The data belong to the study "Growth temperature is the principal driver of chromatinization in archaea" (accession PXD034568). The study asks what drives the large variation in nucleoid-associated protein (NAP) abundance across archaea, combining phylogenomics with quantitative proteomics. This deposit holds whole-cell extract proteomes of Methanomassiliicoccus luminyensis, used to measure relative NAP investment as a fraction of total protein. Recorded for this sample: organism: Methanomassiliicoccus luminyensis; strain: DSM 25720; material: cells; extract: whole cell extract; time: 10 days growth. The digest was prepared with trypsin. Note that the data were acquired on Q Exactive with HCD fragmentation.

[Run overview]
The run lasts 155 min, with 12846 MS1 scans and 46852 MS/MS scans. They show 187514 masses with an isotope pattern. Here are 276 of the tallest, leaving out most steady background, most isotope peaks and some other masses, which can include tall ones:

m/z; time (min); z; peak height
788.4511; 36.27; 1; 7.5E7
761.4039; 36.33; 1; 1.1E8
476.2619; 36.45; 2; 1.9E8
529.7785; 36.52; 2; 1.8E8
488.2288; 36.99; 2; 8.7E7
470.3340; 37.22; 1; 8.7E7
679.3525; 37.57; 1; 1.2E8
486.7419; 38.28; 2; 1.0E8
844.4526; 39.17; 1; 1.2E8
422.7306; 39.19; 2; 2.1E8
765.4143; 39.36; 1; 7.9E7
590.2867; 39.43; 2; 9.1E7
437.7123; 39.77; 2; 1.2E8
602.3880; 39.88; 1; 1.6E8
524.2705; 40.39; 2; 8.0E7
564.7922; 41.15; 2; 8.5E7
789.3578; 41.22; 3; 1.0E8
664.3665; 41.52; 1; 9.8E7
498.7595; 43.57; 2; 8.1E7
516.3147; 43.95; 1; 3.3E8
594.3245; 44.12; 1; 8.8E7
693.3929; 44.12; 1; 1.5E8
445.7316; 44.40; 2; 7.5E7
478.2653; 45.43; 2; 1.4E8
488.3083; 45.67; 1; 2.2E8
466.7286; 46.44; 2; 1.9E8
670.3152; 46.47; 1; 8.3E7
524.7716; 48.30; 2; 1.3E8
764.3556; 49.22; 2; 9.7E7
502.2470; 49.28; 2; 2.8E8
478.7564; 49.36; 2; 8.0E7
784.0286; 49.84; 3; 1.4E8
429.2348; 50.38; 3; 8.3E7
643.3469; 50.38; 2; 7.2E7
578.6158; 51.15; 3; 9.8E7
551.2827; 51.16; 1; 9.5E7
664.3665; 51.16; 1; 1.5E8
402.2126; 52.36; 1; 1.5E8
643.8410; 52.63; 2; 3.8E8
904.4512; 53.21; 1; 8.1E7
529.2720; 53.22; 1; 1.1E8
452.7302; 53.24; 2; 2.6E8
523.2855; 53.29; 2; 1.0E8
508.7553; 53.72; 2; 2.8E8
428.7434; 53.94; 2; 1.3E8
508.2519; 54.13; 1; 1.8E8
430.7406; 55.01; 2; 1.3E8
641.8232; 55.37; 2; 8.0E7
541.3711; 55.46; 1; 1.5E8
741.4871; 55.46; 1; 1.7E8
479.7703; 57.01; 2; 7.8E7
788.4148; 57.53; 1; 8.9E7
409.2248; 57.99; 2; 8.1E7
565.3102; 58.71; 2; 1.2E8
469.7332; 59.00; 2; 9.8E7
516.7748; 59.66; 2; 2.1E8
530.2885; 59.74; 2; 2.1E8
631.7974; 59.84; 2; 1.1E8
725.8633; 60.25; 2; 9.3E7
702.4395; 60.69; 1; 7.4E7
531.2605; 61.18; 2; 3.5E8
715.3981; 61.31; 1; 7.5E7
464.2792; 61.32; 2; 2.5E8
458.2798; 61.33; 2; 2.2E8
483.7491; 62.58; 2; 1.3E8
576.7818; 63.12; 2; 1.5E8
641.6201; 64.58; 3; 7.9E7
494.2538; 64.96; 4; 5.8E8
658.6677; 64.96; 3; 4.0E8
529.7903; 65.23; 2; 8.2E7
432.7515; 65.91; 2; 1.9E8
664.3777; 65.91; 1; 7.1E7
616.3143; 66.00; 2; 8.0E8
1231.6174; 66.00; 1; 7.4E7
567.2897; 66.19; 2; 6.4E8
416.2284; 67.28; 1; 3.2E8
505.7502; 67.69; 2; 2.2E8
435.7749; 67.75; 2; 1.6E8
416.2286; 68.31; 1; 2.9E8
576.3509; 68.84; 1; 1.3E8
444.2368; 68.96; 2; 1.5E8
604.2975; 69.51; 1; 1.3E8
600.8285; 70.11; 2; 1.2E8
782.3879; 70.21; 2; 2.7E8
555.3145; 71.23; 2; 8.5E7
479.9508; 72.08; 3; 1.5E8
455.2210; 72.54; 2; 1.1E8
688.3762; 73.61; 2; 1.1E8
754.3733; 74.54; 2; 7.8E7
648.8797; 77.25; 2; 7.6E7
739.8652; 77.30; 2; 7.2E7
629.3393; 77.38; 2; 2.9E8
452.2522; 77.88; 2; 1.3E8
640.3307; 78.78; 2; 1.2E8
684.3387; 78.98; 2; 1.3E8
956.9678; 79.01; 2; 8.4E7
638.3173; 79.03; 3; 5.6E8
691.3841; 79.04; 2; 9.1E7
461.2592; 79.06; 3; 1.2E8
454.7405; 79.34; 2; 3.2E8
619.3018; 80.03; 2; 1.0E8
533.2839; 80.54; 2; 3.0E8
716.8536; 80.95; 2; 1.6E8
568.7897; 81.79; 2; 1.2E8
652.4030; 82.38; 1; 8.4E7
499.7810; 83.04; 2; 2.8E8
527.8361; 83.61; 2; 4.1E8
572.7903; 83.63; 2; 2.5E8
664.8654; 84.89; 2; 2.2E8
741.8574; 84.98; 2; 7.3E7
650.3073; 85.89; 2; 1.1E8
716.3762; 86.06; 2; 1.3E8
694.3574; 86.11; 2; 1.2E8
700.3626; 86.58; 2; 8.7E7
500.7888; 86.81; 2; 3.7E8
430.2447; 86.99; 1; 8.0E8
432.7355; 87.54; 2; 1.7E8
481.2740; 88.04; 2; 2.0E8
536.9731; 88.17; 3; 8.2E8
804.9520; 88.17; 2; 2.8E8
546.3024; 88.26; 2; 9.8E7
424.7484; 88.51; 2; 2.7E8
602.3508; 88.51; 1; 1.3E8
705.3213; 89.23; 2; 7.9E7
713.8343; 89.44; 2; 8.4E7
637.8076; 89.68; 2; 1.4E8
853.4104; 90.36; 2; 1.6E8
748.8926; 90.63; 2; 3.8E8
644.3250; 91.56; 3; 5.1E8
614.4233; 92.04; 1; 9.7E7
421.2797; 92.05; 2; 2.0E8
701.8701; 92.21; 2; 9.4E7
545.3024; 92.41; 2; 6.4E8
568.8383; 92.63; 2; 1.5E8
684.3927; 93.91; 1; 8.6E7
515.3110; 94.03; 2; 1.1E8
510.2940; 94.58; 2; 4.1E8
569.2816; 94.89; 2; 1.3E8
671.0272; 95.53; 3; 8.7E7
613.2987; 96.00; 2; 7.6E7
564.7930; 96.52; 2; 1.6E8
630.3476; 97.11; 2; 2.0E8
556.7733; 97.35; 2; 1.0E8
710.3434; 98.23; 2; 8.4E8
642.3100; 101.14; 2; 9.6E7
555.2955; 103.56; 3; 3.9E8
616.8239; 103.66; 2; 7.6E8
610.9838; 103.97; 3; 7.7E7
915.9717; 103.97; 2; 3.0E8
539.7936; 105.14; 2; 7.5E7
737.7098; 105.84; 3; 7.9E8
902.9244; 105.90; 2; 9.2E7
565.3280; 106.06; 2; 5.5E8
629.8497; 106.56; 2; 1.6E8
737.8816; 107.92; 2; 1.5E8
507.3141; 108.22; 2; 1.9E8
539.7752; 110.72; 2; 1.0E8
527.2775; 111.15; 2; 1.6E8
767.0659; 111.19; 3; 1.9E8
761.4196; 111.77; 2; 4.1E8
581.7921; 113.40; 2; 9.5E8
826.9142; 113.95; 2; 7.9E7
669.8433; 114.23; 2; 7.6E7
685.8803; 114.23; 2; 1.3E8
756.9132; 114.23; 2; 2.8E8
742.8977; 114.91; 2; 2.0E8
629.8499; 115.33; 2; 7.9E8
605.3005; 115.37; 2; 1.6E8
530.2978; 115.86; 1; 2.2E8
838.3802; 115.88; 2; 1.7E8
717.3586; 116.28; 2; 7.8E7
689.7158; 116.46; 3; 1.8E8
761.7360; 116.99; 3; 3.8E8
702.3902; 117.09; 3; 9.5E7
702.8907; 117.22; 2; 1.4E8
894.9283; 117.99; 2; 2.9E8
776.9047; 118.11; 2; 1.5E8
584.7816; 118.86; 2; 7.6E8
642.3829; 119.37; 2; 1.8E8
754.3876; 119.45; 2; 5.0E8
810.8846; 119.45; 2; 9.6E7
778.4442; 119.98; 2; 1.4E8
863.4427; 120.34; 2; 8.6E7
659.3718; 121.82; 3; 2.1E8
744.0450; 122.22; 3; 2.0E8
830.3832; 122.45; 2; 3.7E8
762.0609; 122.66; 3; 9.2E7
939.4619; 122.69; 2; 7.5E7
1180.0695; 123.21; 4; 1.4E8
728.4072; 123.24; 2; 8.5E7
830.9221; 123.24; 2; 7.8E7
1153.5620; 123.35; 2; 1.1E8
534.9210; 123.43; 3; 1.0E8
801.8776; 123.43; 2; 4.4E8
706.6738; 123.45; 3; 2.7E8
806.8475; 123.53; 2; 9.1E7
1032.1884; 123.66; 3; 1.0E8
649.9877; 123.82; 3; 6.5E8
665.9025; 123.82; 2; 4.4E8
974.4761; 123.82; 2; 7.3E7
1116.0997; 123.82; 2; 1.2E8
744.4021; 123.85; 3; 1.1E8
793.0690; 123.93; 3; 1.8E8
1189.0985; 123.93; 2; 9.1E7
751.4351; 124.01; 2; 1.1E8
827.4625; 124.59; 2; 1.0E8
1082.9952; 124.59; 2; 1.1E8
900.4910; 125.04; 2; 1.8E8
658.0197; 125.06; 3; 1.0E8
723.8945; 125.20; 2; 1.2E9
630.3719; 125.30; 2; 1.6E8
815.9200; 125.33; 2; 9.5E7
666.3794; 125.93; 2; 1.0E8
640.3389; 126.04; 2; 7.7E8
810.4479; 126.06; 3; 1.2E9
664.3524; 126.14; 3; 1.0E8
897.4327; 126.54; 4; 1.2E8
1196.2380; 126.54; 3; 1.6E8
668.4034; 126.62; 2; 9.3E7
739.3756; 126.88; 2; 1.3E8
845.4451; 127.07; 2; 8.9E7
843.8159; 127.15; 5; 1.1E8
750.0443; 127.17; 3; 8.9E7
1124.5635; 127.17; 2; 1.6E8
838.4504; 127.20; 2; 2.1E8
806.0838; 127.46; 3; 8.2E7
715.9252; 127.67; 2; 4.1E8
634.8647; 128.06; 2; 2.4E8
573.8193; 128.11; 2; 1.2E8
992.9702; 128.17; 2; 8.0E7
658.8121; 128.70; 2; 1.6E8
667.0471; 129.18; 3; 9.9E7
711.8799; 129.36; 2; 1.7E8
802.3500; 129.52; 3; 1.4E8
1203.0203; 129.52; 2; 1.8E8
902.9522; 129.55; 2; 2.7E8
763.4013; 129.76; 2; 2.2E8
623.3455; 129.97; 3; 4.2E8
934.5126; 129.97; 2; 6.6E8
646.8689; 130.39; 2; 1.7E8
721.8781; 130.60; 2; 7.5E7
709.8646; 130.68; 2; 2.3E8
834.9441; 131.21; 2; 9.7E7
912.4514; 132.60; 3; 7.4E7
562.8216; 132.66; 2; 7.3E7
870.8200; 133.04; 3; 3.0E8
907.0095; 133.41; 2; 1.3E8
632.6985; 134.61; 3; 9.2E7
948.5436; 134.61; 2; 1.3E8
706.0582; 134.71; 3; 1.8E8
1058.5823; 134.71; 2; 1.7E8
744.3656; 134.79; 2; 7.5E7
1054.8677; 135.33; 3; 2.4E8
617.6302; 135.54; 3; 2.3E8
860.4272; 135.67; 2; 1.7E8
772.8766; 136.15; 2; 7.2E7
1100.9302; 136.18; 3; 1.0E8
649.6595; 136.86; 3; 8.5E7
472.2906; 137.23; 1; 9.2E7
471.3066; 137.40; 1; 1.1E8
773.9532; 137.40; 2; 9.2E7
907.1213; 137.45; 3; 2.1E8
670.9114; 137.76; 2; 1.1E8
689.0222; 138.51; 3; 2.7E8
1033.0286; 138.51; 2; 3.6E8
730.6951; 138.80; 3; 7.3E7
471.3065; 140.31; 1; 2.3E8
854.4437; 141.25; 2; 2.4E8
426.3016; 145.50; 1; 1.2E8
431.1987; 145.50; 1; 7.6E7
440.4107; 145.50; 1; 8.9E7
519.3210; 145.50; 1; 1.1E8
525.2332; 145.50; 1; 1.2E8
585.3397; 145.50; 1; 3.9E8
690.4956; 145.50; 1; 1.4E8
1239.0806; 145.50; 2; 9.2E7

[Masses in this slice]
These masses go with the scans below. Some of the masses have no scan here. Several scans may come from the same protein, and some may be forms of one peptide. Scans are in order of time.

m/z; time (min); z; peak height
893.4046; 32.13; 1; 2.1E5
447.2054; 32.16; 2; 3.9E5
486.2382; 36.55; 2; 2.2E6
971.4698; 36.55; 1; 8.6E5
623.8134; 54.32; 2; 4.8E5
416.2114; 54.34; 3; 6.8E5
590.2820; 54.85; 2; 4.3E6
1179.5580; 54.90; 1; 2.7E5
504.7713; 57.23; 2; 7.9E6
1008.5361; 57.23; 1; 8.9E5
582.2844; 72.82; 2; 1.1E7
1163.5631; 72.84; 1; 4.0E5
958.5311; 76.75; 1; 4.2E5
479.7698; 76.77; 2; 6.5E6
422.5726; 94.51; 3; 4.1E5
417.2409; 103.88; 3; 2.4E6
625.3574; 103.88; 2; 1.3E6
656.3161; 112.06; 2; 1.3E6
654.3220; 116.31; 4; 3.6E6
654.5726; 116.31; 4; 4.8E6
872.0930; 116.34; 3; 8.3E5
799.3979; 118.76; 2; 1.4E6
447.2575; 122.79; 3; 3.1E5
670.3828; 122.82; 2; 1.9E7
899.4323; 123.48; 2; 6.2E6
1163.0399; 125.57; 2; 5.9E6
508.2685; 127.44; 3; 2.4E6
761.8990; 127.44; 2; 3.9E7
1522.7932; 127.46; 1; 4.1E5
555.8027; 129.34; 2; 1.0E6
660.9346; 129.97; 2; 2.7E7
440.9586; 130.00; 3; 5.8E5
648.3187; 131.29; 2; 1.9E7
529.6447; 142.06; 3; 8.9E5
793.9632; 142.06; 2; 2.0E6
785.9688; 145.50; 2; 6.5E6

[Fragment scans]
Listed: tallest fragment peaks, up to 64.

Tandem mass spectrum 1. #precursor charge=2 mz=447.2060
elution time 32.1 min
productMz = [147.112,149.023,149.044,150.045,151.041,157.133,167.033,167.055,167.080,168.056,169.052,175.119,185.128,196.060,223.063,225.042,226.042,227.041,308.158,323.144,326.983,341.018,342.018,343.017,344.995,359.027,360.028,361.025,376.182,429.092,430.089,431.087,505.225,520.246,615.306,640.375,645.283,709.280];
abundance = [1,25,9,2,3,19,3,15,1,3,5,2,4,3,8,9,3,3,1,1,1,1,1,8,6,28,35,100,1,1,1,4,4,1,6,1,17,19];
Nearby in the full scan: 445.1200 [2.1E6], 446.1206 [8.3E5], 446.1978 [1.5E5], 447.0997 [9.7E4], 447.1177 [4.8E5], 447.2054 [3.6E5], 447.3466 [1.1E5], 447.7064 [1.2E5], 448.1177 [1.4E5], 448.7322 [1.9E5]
Leading candidate: ALGM[+15.9949]ENDK (prob. 0.90)
From: DNA-directed RNA polymerase subunit beta (MMINT_19620, R9T8I7, Methanomassiliicoccus intestinalis)
Assigned peaks:
147.112  y1
376.182  y3
505.225  y4
709.280  y6
185.128  b2
645.283  y6-CH4SO
157.133  a2

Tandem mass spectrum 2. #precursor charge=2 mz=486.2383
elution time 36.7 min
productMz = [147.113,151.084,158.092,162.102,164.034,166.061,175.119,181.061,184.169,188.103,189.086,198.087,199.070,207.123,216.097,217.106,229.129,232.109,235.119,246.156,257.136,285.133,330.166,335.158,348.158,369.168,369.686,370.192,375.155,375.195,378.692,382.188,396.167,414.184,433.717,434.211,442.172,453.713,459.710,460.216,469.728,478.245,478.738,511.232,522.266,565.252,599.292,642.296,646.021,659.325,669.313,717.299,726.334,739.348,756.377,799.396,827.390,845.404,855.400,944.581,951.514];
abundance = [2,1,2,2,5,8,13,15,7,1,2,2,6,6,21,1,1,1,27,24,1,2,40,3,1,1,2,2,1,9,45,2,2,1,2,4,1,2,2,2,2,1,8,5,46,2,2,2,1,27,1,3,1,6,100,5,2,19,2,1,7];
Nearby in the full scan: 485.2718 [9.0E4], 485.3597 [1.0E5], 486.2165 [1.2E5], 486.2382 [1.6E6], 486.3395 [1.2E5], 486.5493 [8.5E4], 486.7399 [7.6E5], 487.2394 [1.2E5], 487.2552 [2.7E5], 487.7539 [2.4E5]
Leading candidate: SQPHFEAR (prob. 0.99)
From: DNA-directed RNA polymerase subunit beta (MMINT_19620, R9T8I7, Methanomassiliicoccus intestinalis)
Assigned peaks:
175.119  y1
246.156  y2
375.195  y3
522.266  y4
659.325  y5
330.166  y5++
756.377  y6
378.692  y6++
216.097  b2
158.092  y1-NH3
229.129  y2-NH3
642.296  y5-NH3
739.348  y6-NH3
369.686  y6-H2O++
433.717  y7-H2O++
434.211  y7-NH3++
198.087  b2-H2O
199.070  b2-NH3
188.103  a2
207.123  int PH-CO
235.119  int PH
285.133  int HF
382.188  int PHF
511.232  int PHFE

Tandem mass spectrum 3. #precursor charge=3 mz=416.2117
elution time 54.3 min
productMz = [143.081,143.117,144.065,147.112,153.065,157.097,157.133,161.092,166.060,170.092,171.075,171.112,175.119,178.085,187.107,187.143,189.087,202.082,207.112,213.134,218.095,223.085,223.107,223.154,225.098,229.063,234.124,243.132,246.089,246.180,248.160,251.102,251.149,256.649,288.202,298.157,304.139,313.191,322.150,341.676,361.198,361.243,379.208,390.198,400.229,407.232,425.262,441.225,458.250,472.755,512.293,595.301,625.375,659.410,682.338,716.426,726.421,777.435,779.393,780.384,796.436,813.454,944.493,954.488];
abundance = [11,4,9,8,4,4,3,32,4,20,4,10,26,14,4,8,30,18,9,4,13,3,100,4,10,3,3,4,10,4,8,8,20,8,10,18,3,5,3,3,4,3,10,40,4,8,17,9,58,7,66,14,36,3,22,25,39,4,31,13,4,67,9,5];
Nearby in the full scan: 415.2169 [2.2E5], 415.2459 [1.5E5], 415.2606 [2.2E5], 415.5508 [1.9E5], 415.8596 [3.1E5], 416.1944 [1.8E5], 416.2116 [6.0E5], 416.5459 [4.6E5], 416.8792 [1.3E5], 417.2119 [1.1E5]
Leading candidate: TSNMSTLSHLR (prob. 0.99)
From: DNA-directed RNA polymerase subunit beta (MMINT_19620, R9T8I7, Methanomassiliicoccus intestinalis)
Assigned peaks:
175.119  y1
288.202  y2
425.262  y3
213.134  y3++
512.293  y4
256.649  y4++
625.375  y5
313.191  y5++
726.421  y6
813.454  y7
407.232  y7++
944.493  y8
472.755  y8++
189.087  b2
796.436  y7-NH3
171.075  b2-H2O
161.092  a2

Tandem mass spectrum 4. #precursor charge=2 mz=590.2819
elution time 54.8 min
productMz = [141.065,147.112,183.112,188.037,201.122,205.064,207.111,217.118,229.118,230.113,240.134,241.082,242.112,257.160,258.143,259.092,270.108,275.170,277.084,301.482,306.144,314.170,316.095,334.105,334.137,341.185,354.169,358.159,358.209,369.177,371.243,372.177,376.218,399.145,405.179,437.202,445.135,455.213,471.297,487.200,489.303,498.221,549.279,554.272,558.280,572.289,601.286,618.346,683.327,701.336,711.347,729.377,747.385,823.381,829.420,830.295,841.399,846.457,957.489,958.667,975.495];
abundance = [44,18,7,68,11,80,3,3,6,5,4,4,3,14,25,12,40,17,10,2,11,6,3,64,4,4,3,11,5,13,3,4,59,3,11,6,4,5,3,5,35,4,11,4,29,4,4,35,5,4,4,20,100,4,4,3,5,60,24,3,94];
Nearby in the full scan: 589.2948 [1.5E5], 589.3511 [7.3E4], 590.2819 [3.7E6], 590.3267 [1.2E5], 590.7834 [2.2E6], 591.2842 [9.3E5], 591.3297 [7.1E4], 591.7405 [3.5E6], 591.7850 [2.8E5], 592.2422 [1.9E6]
Leading candidate: GM[+15.9949]EVEELTQK (prob. 0.99)
From: DNA primase DnaG (dnaG, R9T675, Methanomassiliicoccus intestinalis)
Assigned peaks:
147.112  y1
275.170  y2
376.218  y3
489.303  y4
618.346  y5
747.385  y6
846.457  y7
975.495  y8
205.064  b2
334.105  b3
257.160  y2-H2O
258.143  y2-NH3
358.209  y3-H2O
729.377  y6-H2O
829.420  y7-NH3
957.489  y8-H2O
141.065  b2-CH4SO
270.108  b3-CH4SO
316.095  b3-H2O
369.177  b4-CH4SO
498.221  b5-CH4SO
558.280  p-CH4SO++
201.122  int EV-CO
229.118  int EV
230.113  int TQ
241.082  int EE-H2O
259.092  int EE
277.084  int M[+15.9949]E
358.159  int EVE
372.177  int EEL
487.200  int EVEE

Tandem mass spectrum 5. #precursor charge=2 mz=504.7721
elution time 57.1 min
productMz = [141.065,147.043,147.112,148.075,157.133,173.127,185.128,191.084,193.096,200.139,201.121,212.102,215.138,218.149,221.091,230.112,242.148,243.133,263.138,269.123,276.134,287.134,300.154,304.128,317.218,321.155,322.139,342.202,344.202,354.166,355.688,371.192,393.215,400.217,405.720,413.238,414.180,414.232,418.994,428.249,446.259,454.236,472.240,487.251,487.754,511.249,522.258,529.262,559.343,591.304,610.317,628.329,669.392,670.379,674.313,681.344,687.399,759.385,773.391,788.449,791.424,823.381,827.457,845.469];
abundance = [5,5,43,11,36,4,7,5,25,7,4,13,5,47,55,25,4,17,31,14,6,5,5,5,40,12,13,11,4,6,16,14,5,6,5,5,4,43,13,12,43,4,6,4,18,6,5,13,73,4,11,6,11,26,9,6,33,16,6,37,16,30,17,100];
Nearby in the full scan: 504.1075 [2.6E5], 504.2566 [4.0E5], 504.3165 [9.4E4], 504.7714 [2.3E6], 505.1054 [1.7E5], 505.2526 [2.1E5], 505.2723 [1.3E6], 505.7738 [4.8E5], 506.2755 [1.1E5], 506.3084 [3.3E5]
Leading candidate: YGTQLEVAK (prob. 0.99)
From: DNA-directed RNA polymerase subunit beta (MMINT_19620, R9T8I7, Methanomassiliicoccus intestinalis)
Assigned peaks:
147.112  y1
218.149  y2
317.218  y3
446.259  y4
559.343  y5
687.399  y6
344.202  y6++
788.449  y7
845.469  y8
221.091  b2
322.139  b3
200.139  y2-H2O
201.121  y2-NH3
428.249  y4-H2O
669.392  y6-H2O
670.379  y6-NH3
827.457  y8-H2O
414.232  y8-H2O++
304.128  b3-H2O
674.313  b6-H2O
193.096  a2
212.102  int TQ-H2O
215.138  int LE-CO
230.112  int TQ
242.148  int QL
243.133  int LE
269.123  int GTQ-H2O
287.134  int GTQ
300.154  int EVA
342.202  int LEV
371.192  int QLE
400.217  int GTQL
413.238  int LEVA
472.240  int TQLE

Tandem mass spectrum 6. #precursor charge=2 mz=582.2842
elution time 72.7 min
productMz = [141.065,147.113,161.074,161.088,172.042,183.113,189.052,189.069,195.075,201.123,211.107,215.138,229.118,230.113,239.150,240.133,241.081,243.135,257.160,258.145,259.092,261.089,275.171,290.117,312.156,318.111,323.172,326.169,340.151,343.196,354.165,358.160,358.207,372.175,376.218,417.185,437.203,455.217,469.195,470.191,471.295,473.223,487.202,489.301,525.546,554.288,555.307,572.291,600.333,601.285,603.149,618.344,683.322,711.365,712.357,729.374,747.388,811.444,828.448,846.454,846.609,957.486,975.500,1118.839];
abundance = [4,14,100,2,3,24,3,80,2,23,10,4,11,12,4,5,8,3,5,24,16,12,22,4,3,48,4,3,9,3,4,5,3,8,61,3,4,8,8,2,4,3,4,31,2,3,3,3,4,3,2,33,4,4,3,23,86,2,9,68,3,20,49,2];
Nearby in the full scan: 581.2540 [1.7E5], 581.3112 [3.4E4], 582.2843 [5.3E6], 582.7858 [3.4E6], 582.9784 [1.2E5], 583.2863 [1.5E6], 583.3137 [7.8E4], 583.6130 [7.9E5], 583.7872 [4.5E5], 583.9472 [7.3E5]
Compared with scan 4, the neutral mass is about 16.00 Da lighter. Shared peaks include that scan's y1, y2, y3, y4, y5, y6, y7 and y8. Moved by the same mass: scan 4's b2 to 189.069, b3 to 318.111.
Leading candidate: GMEVEELTQK (prob. 0.99)
From: DNA primase DnaG (dnaG, R9T675, Methanomassiliicoccus intestinalis)
Assigned peaks:
147.113  y1
275.171  y2
376.218  y3
489.301  y4
618.344  y5
747.388  y6
846.454  y7
975.500  y8
189.069  b2
318.111  b3
257.160  y2-H2O
258.145  y2-NH3
358.207  y3-H2O
471.295  y4-H2O
600.333  y5-H2O
729.374  y6-H2O
828.448  y7-H2O
957.486  y8-H2O
161.074  a2
290.117  a3
201.123  int EV-CO
211.107  int EV-H2O
215.138  int LT
229.118  int EV
230.113  int TQ
241.081  int EE-H2O
243.135  int EL
259.092  int EE
261.089  int ME
340.151  int EVE-H2O
343.196  int LTQ
354.165  int EEL-H2O
358.160  int EVE
372.175  int EEL
473.223  int EELT
487.202  int EVEE

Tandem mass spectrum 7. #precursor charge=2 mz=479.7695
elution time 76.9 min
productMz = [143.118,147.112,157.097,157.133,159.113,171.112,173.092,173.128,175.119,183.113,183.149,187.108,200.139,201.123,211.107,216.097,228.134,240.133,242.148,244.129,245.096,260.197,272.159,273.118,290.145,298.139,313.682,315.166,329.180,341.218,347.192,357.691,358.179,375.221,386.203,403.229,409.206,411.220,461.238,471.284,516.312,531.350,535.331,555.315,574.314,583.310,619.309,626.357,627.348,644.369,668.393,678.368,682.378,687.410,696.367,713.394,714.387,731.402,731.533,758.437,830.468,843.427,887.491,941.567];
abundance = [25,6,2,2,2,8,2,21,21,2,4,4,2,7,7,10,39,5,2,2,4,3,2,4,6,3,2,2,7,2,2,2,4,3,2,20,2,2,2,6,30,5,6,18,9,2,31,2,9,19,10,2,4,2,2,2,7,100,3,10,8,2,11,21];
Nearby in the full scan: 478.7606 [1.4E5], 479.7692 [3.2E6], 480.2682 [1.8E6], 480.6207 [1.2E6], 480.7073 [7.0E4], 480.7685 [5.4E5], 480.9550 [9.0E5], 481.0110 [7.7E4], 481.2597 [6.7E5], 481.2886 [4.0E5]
Leading candidate: AGVSQLLDR (prob. 0.99)
From: DNA-directed RNA polymerase subunit beta (MMINT_19620, R9T8I7, Methanomassiliicoccus intestinalis)
Assigned peaks:
175.119  y1
290.145  y2
403.229  y3
516.312  y4
644.369  y5
731.402  y6
830.468  y7
887.491  y8
228.134  b3
315.166  b4
273.118  y2-NH3
386.203  y3-NH3
626.357  y5-H2O
627.348  y5-NH3
313.682  y5-H2O++
713.394  y6-H2O
357.691  y6-NH3++
200.139  a3
157.097  int GV
159.113  int VS-CO
187.108  int VS
216.097  int SQ
242.148  int QL
244.129  int GVS
329.180  int SQL

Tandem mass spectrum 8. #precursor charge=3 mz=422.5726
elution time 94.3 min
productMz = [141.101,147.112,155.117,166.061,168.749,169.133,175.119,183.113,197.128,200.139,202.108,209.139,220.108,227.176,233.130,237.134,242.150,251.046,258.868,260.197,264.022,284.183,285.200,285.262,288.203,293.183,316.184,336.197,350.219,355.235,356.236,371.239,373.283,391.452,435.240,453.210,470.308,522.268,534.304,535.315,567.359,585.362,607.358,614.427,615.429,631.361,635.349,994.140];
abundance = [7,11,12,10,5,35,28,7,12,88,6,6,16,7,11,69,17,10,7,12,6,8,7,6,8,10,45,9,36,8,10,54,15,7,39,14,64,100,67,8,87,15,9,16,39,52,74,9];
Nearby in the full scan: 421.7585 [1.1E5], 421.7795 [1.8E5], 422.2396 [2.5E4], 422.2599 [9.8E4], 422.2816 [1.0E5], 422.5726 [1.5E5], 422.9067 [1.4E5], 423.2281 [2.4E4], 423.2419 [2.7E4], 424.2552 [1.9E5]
Leading candidate: VHIGDLPVM[+15.9949]LR (prob. 0.99)
From: DNA-directed RNA polymerase subunit beta (MMINT_19620, R9T8I7, Methanomassiliicoccus intestinalis)
Assigned peaks:
175.119  y1
288.203  y2
435.240  y3
534.304  y4
631.361  y5
316.184  y5++
237.134  b2
350.219  b3
522.268  b5
635.349  b6
371.239  y3-CH4SO
470.308  y4-CH4SO
567.359  y5-CH4SO
284.183  y5-CH4SO++
209.139  a2
607.358  a6
169.133  int PV-CO
197.128  int PV

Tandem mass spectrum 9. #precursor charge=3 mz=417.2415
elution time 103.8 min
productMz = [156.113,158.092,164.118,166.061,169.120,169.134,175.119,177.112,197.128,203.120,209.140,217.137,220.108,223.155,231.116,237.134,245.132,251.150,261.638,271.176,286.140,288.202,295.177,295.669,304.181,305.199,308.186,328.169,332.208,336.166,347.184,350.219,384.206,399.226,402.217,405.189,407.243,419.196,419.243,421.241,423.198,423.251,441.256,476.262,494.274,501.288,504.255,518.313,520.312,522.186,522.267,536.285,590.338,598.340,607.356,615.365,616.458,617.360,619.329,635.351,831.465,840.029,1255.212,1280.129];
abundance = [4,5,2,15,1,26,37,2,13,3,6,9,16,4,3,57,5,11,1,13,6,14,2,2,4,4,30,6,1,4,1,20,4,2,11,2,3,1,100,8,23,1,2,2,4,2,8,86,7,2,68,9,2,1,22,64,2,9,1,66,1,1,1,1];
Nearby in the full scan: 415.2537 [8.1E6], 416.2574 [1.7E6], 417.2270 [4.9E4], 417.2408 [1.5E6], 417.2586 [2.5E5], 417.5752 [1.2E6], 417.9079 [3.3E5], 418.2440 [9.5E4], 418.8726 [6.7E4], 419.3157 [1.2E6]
Compared with scan 8, this peptide measures about 15.99 Da lighter. Shared peaks include scan 8's b2, b3, b5, b6, y1 and y2. Moved by the same mass, divided by the ion's charge: that scan's y3 to 419.243, y4 to 518.313, y5 to 615.365, y5++ to 308.186.
Leading candidate: VHIGDLPVMLR (prob. 0.99)
From: DNA-directed RNA polymerase subunit beta (MMINT_19620, R9T8I7, Methanomassiliicoccus intestinalis)
Assigned peaks:
175.119  y1
288.202  y2
419.243  y3
518.313  y4
615.365  y5
308.186  y5++
237.134  b2
350.219  b3
407.243  b4
522.267  b5
261.638  b5++
635.351  b6
831.465  b8
158.092  y1-NH3
271.176  y2-NH3
402.217  y3-NH3
501.288  y4-NH3
598.340  y5-NH3
332.208  b3-H2O
504.255  b5-H2O
209.140  a2
494.274  a5
607.356  a6
169.134  int PV-CO
197.128  int PV
203.120  int VM-CO
217.137  int ML-CO
223.155  int HI-CO
231.116  int VM
245.132  int ML
251.150  int HI
286.140  int IGD
328.169  int PVM
399.226  int IGDL
423.198  int HIGD
441.256  int LPVM

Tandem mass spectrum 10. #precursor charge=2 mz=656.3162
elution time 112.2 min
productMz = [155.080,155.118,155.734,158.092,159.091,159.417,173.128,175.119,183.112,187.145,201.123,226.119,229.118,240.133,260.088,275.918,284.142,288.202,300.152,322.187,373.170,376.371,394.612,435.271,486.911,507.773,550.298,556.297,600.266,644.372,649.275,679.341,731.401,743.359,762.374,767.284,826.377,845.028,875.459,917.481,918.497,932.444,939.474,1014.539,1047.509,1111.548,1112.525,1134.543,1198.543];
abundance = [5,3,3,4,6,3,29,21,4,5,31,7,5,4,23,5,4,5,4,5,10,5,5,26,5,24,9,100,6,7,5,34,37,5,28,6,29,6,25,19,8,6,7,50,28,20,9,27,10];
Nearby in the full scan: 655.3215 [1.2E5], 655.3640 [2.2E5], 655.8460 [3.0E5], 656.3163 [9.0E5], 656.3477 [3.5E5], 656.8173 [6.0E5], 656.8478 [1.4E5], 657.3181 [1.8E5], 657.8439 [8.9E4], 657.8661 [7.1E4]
Leading candidate: LSGDLM[+15.9949]EDLFR (prob. 0.99)
From: DNA-directed RNA polymerase subunit beta (MMINT_19620, R9T8I7, Methanomassiliicoccus intestinalis)
Assigned peaks:
175.119  y1
322.187  y2
435.271  y3
550.298  y4
679.341  y5
826.377  y6
1198.543  y10
201.123  b2
373.170  b4
158.092  y1-NH3
762.374  y6-CH4SO
875.459  y7-CH4SO
1047.509  y9-CH4SO
1134.543  y10-CH4SO
183.112  b2-H2O
240.133  b3-H2O
173.128  a2
260.088  int SGD

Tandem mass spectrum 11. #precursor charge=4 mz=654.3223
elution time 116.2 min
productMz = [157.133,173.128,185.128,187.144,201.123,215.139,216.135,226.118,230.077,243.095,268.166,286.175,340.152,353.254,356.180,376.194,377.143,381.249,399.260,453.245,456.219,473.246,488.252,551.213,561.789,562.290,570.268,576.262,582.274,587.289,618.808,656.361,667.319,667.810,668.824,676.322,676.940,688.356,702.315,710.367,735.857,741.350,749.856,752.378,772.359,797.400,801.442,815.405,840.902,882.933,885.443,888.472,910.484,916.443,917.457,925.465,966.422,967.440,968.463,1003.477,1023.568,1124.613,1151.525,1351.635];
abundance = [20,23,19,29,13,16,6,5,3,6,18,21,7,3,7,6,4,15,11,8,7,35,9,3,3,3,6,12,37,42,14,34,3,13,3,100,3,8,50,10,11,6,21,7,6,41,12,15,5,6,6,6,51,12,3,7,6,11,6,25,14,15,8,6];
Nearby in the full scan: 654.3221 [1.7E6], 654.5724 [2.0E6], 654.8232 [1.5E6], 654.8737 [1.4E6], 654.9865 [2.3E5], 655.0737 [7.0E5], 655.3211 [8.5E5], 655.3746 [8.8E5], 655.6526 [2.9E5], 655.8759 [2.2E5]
Leading candidate: SIVNHHISSFNDFLSTLDNPNSR (prob. 0.99)
From: DNA-directed RNA polymerase subunit beta (MMINT_19620, R9T8I7, Methanomassiliicoccus intestinalis)
Assigned peaks:
376.194  y3
473.246  y4
587.289  y5
702.315  y6
815.405  y7
916.443  y8
1003.477  y9
772.359  y20+++
201.123  b2
688.356  b6
801.442  b7
888.472  b8
488.252  b9++
561.789  b10++
618.808  b11++
1351.635  b12
676.322  b12++
749.856  b13++
456.219  y4-NH3
570.268  y5-NH3
667.319  b12-H2O++
667.810  b12-NH3++
741.350  b13-NH3++
840.902  b15-H2O++
173.128  a2
187.144  int TL-CO
215.139  int TL
230.077  int ND
377.143  int FND
562.290  b10++ 13C

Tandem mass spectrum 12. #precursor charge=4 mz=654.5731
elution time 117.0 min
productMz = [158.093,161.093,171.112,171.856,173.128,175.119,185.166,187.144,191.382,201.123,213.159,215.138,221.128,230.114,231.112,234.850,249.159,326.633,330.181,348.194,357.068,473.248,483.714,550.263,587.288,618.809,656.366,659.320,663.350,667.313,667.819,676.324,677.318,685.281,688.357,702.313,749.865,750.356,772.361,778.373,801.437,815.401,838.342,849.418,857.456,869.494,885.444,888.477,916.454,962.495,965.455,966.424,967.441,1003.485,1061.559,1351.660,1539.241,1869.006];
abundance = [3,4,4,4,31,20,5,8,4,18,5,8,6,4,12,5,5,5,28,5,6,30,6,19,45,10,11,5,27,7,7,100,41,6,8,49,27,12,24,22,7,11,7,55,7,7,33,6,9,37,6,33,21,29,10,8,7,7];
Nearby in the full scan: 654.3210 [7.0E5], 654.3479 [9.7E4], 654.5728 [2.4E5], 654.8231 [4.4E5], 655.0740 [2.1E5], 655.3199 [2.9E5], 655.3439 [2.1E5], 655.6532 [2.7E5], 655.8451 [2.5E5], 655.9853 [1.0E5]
Leading candidate: SIVNHHISSFNDFLSTLDNPNSR at M+1 (prob. 0.99)
From: DNA-directed RNA polymerase subunit beta (MMINT_19620, R9T8I7, Methanomassiliicoccus intestinalis)
Assigned peaks:
175.119  y1
473.248  y4
587.288  y5
702.313  y6
815.401  y7
916.454  y8
1003.485  y9
772.361  y20+++
201.123  b2
688.357  b6
801.437  b7
888.477  b8
618.809  b11++
1351.660  b12
676.324  b12++
749.865  b13++
158.093  y1-NH3
685.281  y6-NH3
550.263  y10-NH3++
667.313  b12-H2O++
667.819  b12-NH3++
173.128  a2
185.166  int IV-CO
187.144  int TL-CO
213.159  int IV
215.138  int TL
330.181  int FLS-H2O
348.194  int FLS

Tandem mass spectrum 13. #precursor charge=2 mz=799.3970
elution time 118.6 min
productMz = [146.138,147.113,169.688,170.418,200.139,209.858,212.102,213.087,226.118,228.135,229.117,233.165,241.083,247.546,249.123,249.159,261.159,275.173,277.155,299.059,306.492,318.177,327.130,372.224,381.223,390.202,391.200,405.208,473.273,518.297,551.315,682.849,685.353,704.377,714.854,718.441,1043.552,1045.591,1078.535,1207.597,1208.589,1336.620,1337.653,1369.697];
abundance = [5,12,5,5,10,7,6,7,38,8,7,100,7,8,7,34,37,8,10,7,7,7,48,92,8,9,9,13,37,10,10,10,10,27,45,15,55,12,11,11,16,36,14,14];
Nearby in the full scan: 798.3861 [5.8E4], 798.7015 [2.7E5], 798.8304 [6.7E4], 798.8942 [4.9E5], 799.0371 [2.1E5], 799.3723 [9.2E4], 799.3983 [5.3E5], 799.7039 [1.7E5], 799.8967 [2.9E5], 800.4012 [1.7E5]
Leading candidate: FLEEETDFLTPQK at M+1 (prob. 0.99)
From: DNA-directed RNA polymerase subunit beta (MMINT_19620, R9T8I7, Methanomassiliicoccus intestinalis)
Assigned peaks:
147.113  y1
275.173  y2
372.224  y3
473.273  y4
1078.535  y9
1207.597  y10
1336.620  y11
261.159  b2
390.202  b3
233.165  a2
226.118  int PQ

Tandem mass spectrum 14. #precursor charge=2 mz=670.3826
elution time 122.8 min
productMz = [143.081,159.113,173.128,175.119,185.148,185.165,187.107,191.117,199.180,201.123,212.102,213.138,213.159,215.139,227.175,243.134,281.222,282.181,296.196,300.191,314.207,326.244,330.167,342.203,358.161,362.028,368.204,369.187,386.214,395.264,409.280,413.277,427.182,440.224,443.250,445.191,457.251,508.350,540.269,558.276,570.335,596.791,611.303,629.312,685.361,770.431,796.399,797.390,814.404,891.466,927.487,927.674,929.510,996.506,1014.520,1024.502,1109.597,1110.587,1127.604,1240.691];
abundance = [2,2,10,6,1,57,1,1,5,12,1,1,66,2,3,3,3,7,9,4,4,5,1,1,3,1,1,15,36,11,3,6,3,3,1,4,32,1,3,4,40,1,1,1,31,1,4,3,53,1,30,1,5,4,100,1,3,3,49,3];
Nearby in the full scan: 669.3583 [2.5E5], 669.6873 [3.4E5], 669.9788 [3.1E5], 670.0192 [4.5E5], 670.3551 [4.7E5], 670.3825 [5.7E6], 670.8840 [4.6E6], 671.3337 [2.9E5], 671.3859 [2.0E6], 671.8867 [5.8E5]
Leading candidate: VLISLEDLAPNR (prob. 0.99)
From: DNA-directed RNA polymerase subunit beta (MMINT_19620, R9T8I7, Methanomassiliicoccus intestinalis)
Assigned peaks:
175.119  y1
386.214  y3
457.251  y4
570.335  y5
685.361  y6
814.404  y7
927.487  y8
1014.520  y9
1127.604  y10
1240.691  y11
213.159  b2
326.244  b3
413.277  b4
770.431  b7
368.204  y3-H2O
369.187  y3-NH3
440.224  y4-NH3
796.399  y7-H2O
996.506  y9-H2O
1109.597  y10-H2O
1110.587  y10-NH3
395.264  b4-H2O
508.350  b5-H2O
185.165  a2
173.128  int IS-CO
199.180  int LI-CO
201.123  int IS
212.102  int PN
215.139  int LE-CO
227.175  int LI
243.134  int LE
282.181  int LAP
296.196  int LIS-H2O
314.207  int LIS
330.167  int SLE
358.161  int LED
443.250  int ISLE
445.191  int SLED

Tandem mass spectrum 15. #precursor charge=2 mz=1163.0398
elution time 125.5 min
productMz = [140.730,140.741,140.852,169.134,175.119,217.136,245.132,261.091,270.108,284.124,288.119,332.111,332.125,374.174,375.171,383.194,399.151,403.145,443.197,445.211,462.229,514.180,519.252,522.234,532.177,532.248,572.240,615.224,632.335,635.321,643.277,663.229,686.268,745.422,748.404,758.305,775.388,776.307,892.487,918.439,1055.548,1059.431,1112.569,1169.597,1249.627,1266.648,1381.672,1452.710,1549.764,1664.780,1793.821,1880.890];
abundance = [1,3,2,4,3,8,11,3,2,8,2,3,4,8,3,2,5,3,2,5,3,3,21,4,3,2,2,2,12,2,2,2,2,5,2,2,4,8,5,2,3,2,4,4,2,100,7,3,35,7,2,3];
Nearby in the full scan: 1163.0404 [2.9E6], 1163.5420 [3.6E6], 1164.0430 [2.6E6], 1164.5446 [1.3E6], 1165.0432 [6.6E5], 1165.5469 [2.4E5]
Leading candidate: LMEAGED[+14.0157]PSDPGGYFLIGGTER (prob. 0.55); or LMEAGE[+14.0157]DPSDPGGYFLIGGTER (prob. 0.30)
From: DNA-directed RNA polymerase subunit beta (MMINT_19620, R9T8I7, Methanomassiliicoccus intestinalis)
Assigned peaks (top candidate):
175.119  y1
462.229  y4
519.252  y5
632.335  y6
745.422  y7
892.487  y8
1055.548  y9
1112.569  y10
1169.597  y11
1266.648  y12
1381.672  y13
245.132  b2
374.174  b3
445.211  b4
1059.431  b10
1249.627  y12-NH3
217.136  a2
261.091  int ME
270.108  int DPG
288.119  int GTE
332.125  int MEA
522.234  int PGGYF
635.321  int PGGYFL

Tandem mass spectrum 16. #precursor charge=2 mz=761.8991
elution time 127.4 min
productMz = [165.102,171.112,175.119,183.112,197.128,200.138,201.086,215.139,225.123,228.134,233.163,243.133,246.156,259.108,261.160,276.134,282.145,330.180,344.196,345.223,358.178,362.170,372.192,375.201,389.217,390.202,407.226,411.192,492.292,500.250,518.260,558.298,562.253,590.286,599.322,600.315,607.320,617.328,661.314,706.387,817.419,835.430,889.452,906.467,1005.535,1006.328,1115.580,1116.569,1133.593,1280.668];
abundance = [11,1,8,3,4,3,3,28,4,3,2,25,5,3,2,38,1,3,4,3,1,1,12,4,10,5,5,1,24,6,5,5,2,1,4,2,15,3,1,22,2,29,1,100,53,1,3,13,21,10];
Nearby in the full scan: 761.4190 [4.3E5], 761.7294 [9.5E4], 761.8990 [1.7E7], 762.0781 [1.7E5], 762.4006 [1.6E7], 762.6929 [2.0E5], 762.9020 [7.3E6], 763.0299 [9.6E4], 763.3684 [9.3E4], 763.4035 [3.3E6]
Leading candidate: ELFQVAEVDFVAR (prob. 0.99)
From: DNA primase DnaG (dnaG, R9T675, Methanomassiliicoccus intestinalis)
Assigned peaks:
175.119  y1
246.156  y2
345.223  y3
492.292  y4
607.320  y5
706.387  y6
835.430  y7
906.467  y8
1005.535  y9
1133.593  y10
1280.668  y11
243.133  b2
390.202  b3
518.260  b4
617.328  b5
590.286  y5-NH3
1115.580  y10-H2O
1116.569  y10-NH3
558.298  y10-H2O++
225.123  b2-H2O
372.192  b3-H2O
500.250  b4-H2O
599.322  b5-H2O
215.139  a2
171.112  int VA
200.138  int QV-CO
201.086  int AE
228.134  int QV
233.163  int LF-CO
261.160  int LF
276.134  int FQ
362.170  int VDF
375.201  int FQV
389.217  int LFQ

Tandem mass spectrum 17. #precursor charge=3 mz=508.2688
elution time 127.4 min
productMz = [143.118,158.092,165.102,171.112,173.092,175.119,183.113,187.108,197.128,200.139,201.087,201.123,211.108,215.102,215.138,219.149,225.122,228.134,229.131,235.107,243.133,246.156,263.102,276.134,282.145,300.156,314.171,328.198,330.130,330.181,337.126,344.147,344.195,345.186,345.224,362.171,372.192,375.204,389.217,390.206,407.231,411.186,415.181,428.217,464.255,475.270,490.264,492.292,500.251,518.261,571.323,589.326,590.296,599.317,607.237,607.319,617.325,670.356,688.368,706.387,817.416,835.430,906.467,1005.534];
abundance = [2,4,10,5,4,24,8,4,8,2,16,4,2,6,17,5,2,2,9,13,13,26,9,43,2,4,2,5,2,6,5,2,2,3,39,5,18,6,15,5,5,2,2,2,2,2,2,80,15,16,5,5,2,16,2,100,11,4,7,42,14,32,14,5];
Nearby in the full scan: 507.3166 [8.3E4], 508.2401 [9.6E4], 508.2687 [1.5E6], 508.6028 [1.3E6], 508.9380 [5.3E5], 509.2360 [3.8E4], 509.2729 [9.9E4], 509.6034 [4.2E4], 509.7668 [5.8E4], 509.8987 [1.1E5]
The same neutral mass as scan 16, in a different charge state and at about the same time. Recurring here: that scan's y2, y3, y4, y5, y6, y7, y8 and y9.
Leading candidate: ELFQVAEVDFVAR (prob. 0.99)
From: DNA primase DnaG (dnaG, R9T675, Methanomassiliicoccus intestinalis)
Assigned peaks:
175.119  y1
246.156  y2
345.224  y3
492.292  y4
607.319  y5
706.387  y6
835.430  y7
906.467  y8
1005.534  y9
243.133  b2
390.206  b3
518.261  b4
617.325  b5
688.368  b6
158.092  y1-NH3
229.131  y2-NH3
328.198  y3-NH3
475.270  y4-NH3
590.296  y5-NH3
345.186  y6-NH3++
225.122  b2-H2O
372.192  b3-H2O
500.251  b4-H2O
599.317  b5-H2O
670.356  b6-H2O
215.138  a2
490.264  a4
143.118  int VA-CO
171.112  int VA
173.092  int AE-CO
187.108  int VD-CO
200.139  int QV-CO
201.087  int AE
215.102  int VD
228.134  int QV
235.107  int DF-CO
263.102  int DF
276.134  int FQ
282.145  int VAE-H2O
300.156  int VAE
344.147  int EVD
362.171  int VDF
375.204  int FQV
389.217  int LFQ
415.181  int AEVD
428.217  int QVAE

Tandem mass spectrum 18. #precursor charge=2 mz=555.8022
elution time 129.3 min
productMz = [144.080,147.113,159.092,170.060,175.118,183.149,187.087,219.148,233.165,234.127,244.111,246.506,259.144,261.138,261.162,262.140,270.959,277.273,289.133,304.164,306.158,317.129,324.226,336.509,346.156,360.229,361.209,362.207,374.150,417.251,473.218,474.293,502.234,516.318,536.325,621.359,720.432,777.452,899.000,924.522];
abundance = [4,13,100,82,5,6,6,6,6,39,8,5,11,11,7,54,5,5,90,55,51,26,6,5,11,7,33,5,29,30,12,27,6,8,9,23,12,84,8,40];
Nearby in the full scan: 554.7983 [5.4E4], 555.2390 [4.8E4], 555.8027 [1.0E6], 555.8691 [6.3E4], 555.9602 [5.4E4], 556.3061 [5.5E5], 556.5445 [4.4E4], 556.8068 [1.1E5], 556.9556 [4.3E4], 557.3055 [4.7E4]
Leading candidate: WFGVFLVDK (prob. 0.99)
From: C/D box methylation guide ribonucleoprotein complex aNOP56 subunit (MMINT_16510, R9TBW8, Methanomassiliicoccus intestinalis)
Assigned peaks:
147.113  y1
262.140  y2
361.209  y3
474.293  y4
621.359  y5
720.432  y6
777.452  y7
924.522  y8
306.158  a2
233.165  int FL-CO
261.162  int FL
304.164  int FGV
360.229  int VFL
417.251  int GVFL
159.092  immonium W

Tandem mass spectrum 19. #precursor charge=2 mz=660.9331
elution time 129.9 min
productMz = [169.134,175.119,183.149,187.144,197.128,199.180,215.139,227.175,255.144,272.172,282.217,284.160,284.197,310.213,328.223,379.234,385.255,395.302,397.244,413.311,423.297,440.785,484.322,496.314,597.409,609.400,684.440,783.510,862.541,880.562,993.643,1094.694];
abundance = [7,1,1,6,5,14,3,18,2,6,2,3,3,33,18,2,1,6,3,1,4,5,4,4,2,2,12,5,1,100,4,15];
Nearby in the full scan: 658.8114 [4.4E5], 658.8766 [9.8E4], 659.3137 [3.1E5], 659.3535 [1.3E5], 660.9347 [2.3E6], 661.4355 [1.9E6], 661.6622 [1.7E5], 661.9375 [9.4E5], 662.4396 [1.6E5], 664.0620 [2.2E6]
Leading candidate: ILTIPVSIVIPR (prob. 0.99)
From: XRE family transcriptional regulator (MMINT_17550, R9T8R7, Methanomassiliicoccus intestinalis)
Assigned peaks:
175.119  y1
272.172  y2
385.255  y3
484.322  y4
597.409  y5
684.440  y6
783.510  y7
880.562  y8
440.785  y8++
993.643  y9
1094.694  y10
227.175  b2
328.223  b3
255.144  y2-NH3
310.213  b3-H2O
423.297  b4-H2O
199.180  a2
169.134  int PV-CO
187.144  int LT-CO
197.128  int PV
215.139  int LT
284.160  int PVS
397.244  int IPVS
496.314  int PVSIV
609.400  int PVSIVI

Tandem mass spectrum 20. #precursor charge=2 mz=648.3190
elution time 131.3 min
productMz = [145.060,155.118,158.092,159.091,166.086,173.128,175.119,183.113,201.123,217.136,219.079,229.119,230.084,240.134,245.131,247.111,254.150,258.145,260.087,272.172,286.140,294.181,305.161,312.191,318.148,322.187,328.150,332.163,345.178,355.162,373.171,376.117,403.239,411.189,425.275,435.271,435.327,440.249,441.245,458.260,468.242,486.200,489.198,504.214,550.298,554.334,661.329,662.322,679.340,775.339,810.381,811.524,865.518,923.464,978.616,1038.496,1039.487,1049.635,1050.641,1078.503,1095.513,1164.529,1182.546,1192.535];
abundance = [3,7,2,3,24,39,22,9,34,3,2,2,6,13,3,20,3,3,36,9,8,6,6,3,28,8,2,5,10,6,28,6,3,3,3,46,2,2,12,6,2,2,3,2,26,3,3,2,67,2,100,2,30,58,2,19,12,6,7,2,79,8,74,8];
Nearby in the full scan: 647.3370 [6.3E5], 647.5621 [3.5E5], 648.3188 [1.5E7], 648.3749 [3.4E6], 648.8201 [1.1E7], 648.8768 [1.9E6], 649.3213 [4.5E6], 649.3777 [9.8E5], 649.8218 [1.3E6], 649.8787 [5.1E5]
Against scan 10, this peptide measures about 15.99 Da lighter. The peaks in common include that scan's b2, b4, y1, y2, y3, y4 and y5. Shifted by that mass: that scan's y6 to 810.381, y10 to 1182.546.
Leading candidate: LSGDLMEDLFR (prob. 0.99)
From: DNA-directed RNA polymerase subunit beta (MMINT_19620, R9T8I7, Methanomassiliicoccus intestinalis)
Assigned peaks:
175.119  y1
322.187  y2
435.271  y3
550.298  y4
679.340  y5
810.381  y6
923.464  y7
1038.496  y8
1095.513  y9
1182.546  y10
201.123  b2
258.145  b3
373.171  b4
158.092  y1-NH3
305.161  y2-NH3
661.329  y5-H2O
1164.529  y10-H2O
183.113  b2-H2O
240.134  b3-H2O
355.162  b4-H2O
468.242  b5-H2O
173.128  a2
345.178  a4
145.060  int SG
217.136  int LM-CO
229.119  int DL
245.131  int LM
260.087  int SGD
286.140  int GDL
376.117  int MED
489.198  int DLME

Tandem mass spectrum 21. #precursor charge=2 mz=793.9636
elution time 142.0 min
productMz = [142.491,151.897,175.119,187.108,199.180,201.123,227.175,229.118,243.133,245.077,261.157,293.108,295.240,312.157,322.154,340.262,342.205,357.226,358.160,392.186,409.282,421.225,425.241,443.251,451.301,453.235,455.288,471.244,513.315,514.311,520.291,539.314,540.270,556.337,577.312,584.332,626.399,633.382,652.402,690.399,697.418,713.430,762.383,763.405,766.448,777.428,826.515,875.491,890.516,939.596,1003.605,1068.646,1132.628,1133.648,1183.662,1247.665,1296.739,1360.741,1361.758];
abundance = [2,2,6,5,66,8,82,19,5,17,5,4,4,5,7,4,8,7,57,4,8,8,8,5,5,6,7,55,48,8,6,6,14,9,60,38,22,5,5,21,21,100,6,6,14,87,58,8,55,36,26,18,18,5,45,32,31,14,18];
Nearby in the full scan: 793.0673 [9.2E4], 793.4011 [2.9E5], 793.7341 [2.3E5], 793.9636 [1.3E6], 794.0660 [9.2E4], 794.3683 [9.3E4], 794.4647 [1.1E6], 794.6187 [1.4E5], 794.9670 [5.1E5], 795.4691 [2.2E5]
Leading candidate: LLLDELLSLGVVM[+15.9949]R (prob. 0.99)
From: DNA-directed RNA polymerase subunit beta (MMINT_19620, R9T8I7, Methanomassiliicoccus intestinalis)
Assigned peaks:
175.119  y1
322.154  y2
421.225  y3
520.291  y4
577.312  y5
690.399  y6
777.428  y7
890.516  y8
1003.605  y9
1132.628  y10
1247.665  y11
1360.741  y12
227.175  b2
340.262  b3
455.288  b4
584.332  b5
697.418  b6
357.226  y3-CH4SO
513.315  y5-CH4SO
626.399  y6-CH4SO
713.430  y7-CH4SO
826.515  y8-CH4SO
939.596  y9-CH4SO
1068.646  y10-CH4SO
1183.662  y11-CH4SO
199.180  a2
556.337  a5
201.123  int LS
229.118  int LD
243.133  int EL
245.077  int DE
342.205  int LLD
358.160  int LDE
443.251  int ELLS
471.244  int LLDE

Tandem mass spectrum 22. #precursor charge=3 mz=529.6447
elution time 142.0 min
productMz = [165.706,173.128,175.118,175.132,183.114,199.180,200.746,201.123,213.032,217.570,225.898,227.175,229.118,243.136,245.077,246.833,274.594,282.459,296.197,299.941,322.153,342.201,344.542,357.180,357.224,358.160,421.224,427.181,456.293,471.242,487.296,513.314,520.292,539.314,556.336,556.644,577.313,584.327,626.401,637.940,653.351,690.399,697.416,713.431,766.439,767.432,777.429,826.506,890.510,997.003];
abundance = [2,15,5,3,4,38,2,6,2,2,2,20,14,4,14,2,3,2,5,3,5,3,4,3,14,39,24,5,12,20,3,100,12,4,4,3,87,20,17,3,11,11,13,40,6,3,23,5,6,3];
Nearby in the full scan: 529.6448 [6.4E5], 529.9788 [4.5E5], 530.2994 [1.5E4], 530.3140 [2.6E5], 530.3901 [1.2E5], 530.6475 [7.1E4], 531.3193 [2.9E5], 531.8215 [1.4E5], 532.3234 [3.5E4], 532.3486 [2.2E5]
Same neutral mass as scan 21, in a different charge state and at about the same time. Recurring here: that scan's y1, y2, y3, y4, y5, y6, y7 and y8.
Leading candidate: LLLDELLSLGVVM[+15.9949]R (prob. 0.99)
From: DNA-directed RNA polymerase subunit beta (MMINT_19620, R9T8I7, Methanomassiliicoccus intestinalis)
Assigned peaks:
175.118  y1
322.153  y2
421.224  y3
520.292  y4
577.313  y5
690.399  y6
777.429  y7
890.510  y8
227.175  b2
584.327  b5
697.416  b6
357.224  y3-CH4SO
456.293  y4-CH4SO
513.314  y5-CH4SO
626.401  y6-CH4SO
713.431  y7-CH4SO
199.180  a2
556.336  a5
173.128  int LS-CO
183.114  int LS-H2O
201.123  int LS
229.118  int LD
243.136  int EL
245.077  int DE
342.201  int LLD
358.160  int LDE
471.242  int LLDE

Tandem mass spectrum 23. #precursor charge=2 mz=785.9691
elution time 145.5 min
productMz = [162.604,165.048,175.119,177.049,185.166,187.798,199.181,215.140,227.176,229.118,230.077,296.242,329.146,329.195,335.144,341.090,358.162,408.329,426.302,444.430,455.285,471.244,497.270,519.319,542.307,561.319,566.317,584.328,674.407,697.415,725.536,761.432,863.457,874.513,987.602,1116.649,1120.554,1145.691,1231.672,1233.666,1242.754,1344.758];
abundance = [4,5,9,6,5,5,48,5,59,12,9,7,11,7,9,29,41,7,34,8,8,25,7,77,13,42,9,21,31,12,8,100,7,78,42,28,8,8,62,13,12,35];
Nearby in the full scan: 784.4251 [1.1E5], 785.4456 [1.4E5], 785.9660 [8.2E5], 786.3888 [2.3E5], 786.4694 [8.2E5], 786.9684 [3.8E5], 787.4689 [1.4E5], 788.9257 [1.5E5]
Against scan 22, this peptide measures about 15.99 Da lighter. Recurring here: scan 22's b2, b5, b6 and y1. Shifted by that mass: scan 22's y5 to 561.319, y6 to 674.407, y7 to 761.432, y8 to 874.513.
Leading candidate: LLLDELLSLGVVMR (prob. 0.99)
From: DNA-directed RNA polymerase subunit beta (MMINT_19620, R9T8I7, Methanomassiliicoccus intestinalis)
Assigned peaks:
175.119  y1
561.319  y5
674.407  y6
761.432  y7
874.513  y8
987.602  y9
1116.649  y10
1231.672  y11
1344.758  y12
227.176  b2
455.285  b4
584.328  b5
697.415  b6
566.317  b5-H2O
199.181  a2
229.118  int LD
358.162  int LDE
471.244  int LLDE

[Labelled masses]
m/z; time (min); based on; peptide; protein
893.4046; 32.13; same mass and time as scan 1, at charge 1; ALGM[+15.9949]ENDK; DNA-directed RNA polymerase subunit beta (R9T8I7)
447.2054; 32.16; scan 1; ALGM[+15.9949]ENDK; DNA-directed RNA polymerase subunit beta (R9T8I7)
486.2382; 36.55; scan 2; SQPHFEAR; DNA-directed RNA polymerase subunit beta (R9T8I7)
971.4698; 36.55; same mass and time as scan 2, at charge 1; SQPHFEAR; DNA-directed RNA polymerase subunit beta (R9T8I7)
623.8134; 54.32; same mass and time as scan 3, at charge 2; TSNMSTLSHLR; DNA-directed RNA polymerase subunit beta (R9T8I7)
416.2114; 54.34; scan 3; TSNMSTLSHLR; DNA-directed RNA polymerase subunit beta (R9T8I7)
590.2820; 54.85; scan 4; GM[+15.9949]EVEELTQK; dnaG
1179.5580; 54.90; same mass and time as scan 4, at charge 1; GM[+15.9949]EVEELTQK; dnaG
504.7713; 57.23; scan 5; YGTQLEVAK; DNA-directed RNA polymerase subunit beta (R9T8I7)
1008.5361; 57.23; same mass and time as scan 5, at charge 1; YGTQLEVAK; DNA-directed RNA polymerase subunit beta (R9T8I7)
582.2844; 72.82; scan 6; GMEVEELTQK; dnaG
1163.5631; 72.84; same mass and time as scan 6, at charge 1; GMEVEELTQK; dnaG
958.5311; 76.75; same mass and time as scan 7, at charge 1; AGVSQLLDR; DNA-directed RNA polymerase subunit beta (R9T8I7)
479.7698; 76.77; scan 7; AGVSQLLDR; DNA-directed RNA polymerase subunit beta (R9T8I7)
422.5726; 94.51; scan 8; VHIGDLPVM[+15.9949]LR; DNA-directed RNA polymerase subunit beta (R9T8I7)
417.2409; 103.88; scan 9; VHIGDLPVMLR; DNA-directed RNA polymerase subunit beta (R9T8I7)
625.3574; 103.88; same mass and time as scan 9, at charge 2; VHIGDLPVMLR; DNA-directed RNA polymerase subunit beta (R9T8I7)
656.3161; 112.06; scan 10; LSGDLM[+15.9949]EDLFR; DNA-directed RNA polymerase subunit beta (R9T8I7)
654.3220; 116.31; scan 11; SIVNHHISSFNDFLSTLDNPNSR; DNA-directed RNA polymerase subunit beta (R9T8I7)
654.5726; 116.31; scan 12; SIVNHHISSFNDFLSTLDNPNSR at M+1; DNA-directed RNA polymerase subunit beta (R9T8I7)
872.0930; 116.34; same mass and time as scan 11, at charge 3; SIVNHHISSFNDFLSTLDNPNSR; DNA-directed RNA polymerase subunit beta (R9T8I7)
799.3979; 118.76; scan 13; FLEEETDFLTPQK at M+1; DNA-directed RNA polymerase subunit beta (R9T8I7)
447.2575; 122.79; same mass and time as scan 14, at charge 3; VLISLEDLAPNR; DNA-directed RNA polymerase subunit beta (R9T8I7)
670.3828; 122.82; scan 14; VLISLEDLAPNR; DNA-directed RNA polymerase subunit beta (R9T8I7)
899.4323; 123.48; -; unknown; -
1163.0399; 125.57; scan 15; LMEAGED[+14.0157]PSDPGGYFLIGGTER (site uncertain); DNA-directed RNA polymerase subunit beta (R9T8I7)
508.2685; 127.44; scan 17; ELFQVAEVDFVAR; dnaG
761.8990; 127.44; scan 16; ELFQVAEVDFVAR; dnaG
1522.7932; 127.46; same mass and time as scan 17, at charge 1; ELFQVAEVDFVAR; dnaG
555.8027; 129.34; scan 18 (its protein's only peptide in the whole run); WFGVFLVDK; C/D box methylation guide ribonucleoprotein complex aNOP56 subunit (R9TBW8) (rests on one peptide)
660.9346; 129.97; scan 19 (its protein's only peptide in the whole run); ILTIPVSIVIPR; XRE family transcriptional regulator (R9T8R7) (rests on one peptide)
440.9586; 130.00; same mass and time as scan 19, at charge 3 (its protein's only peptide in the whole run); ILTIPVSIVIPR; XRE family transcriptional regulator (R9T8R7) (rests on one peptide)
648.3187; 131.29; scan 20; LSGDLMEDLFR; DNA-directed RNA polymerase subunit beta (R9T8I7)
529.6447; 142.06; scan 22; LLLDELLSLGVVM[+15.9949]R; DNA-directed RNA polymerase subunit beta (R9T8I7)
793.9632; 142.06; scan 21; LLLDELLSLGVVM[+15.9949]R; DNA-directed RNA polymerase subunit beta (R9T8I7)
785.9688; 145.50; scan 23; LLLDELLSLGVVMR; DNA-directed RNA polymerase subunit beta (R9T8I7)

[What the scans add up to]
- Scans 1, 2, 3, 5, 7, 8, 9, 10, 11, 12, 13, 14, 15, 20, 21, 22 and 23: 12 peptides of DNA-directed RNA polymerase subunit beta (MMINT_19620, R9T8I7, Methanomassiliicoccus intestinalis). These scans cover residues 13-35, 141-151, 177-210, 219-227, 268-275, 392-402, 456-475, 484-491, 898-910 and 1179-1192 of its 1199 residues.
- Scans 4, 6, 16 and 17: 2 peptides of DNA primase DnaG (dnaG, R9T675, Methanomassiliicoccus intestinalis). These scans cover residues 231-243 and 247-256 of its 469 residues.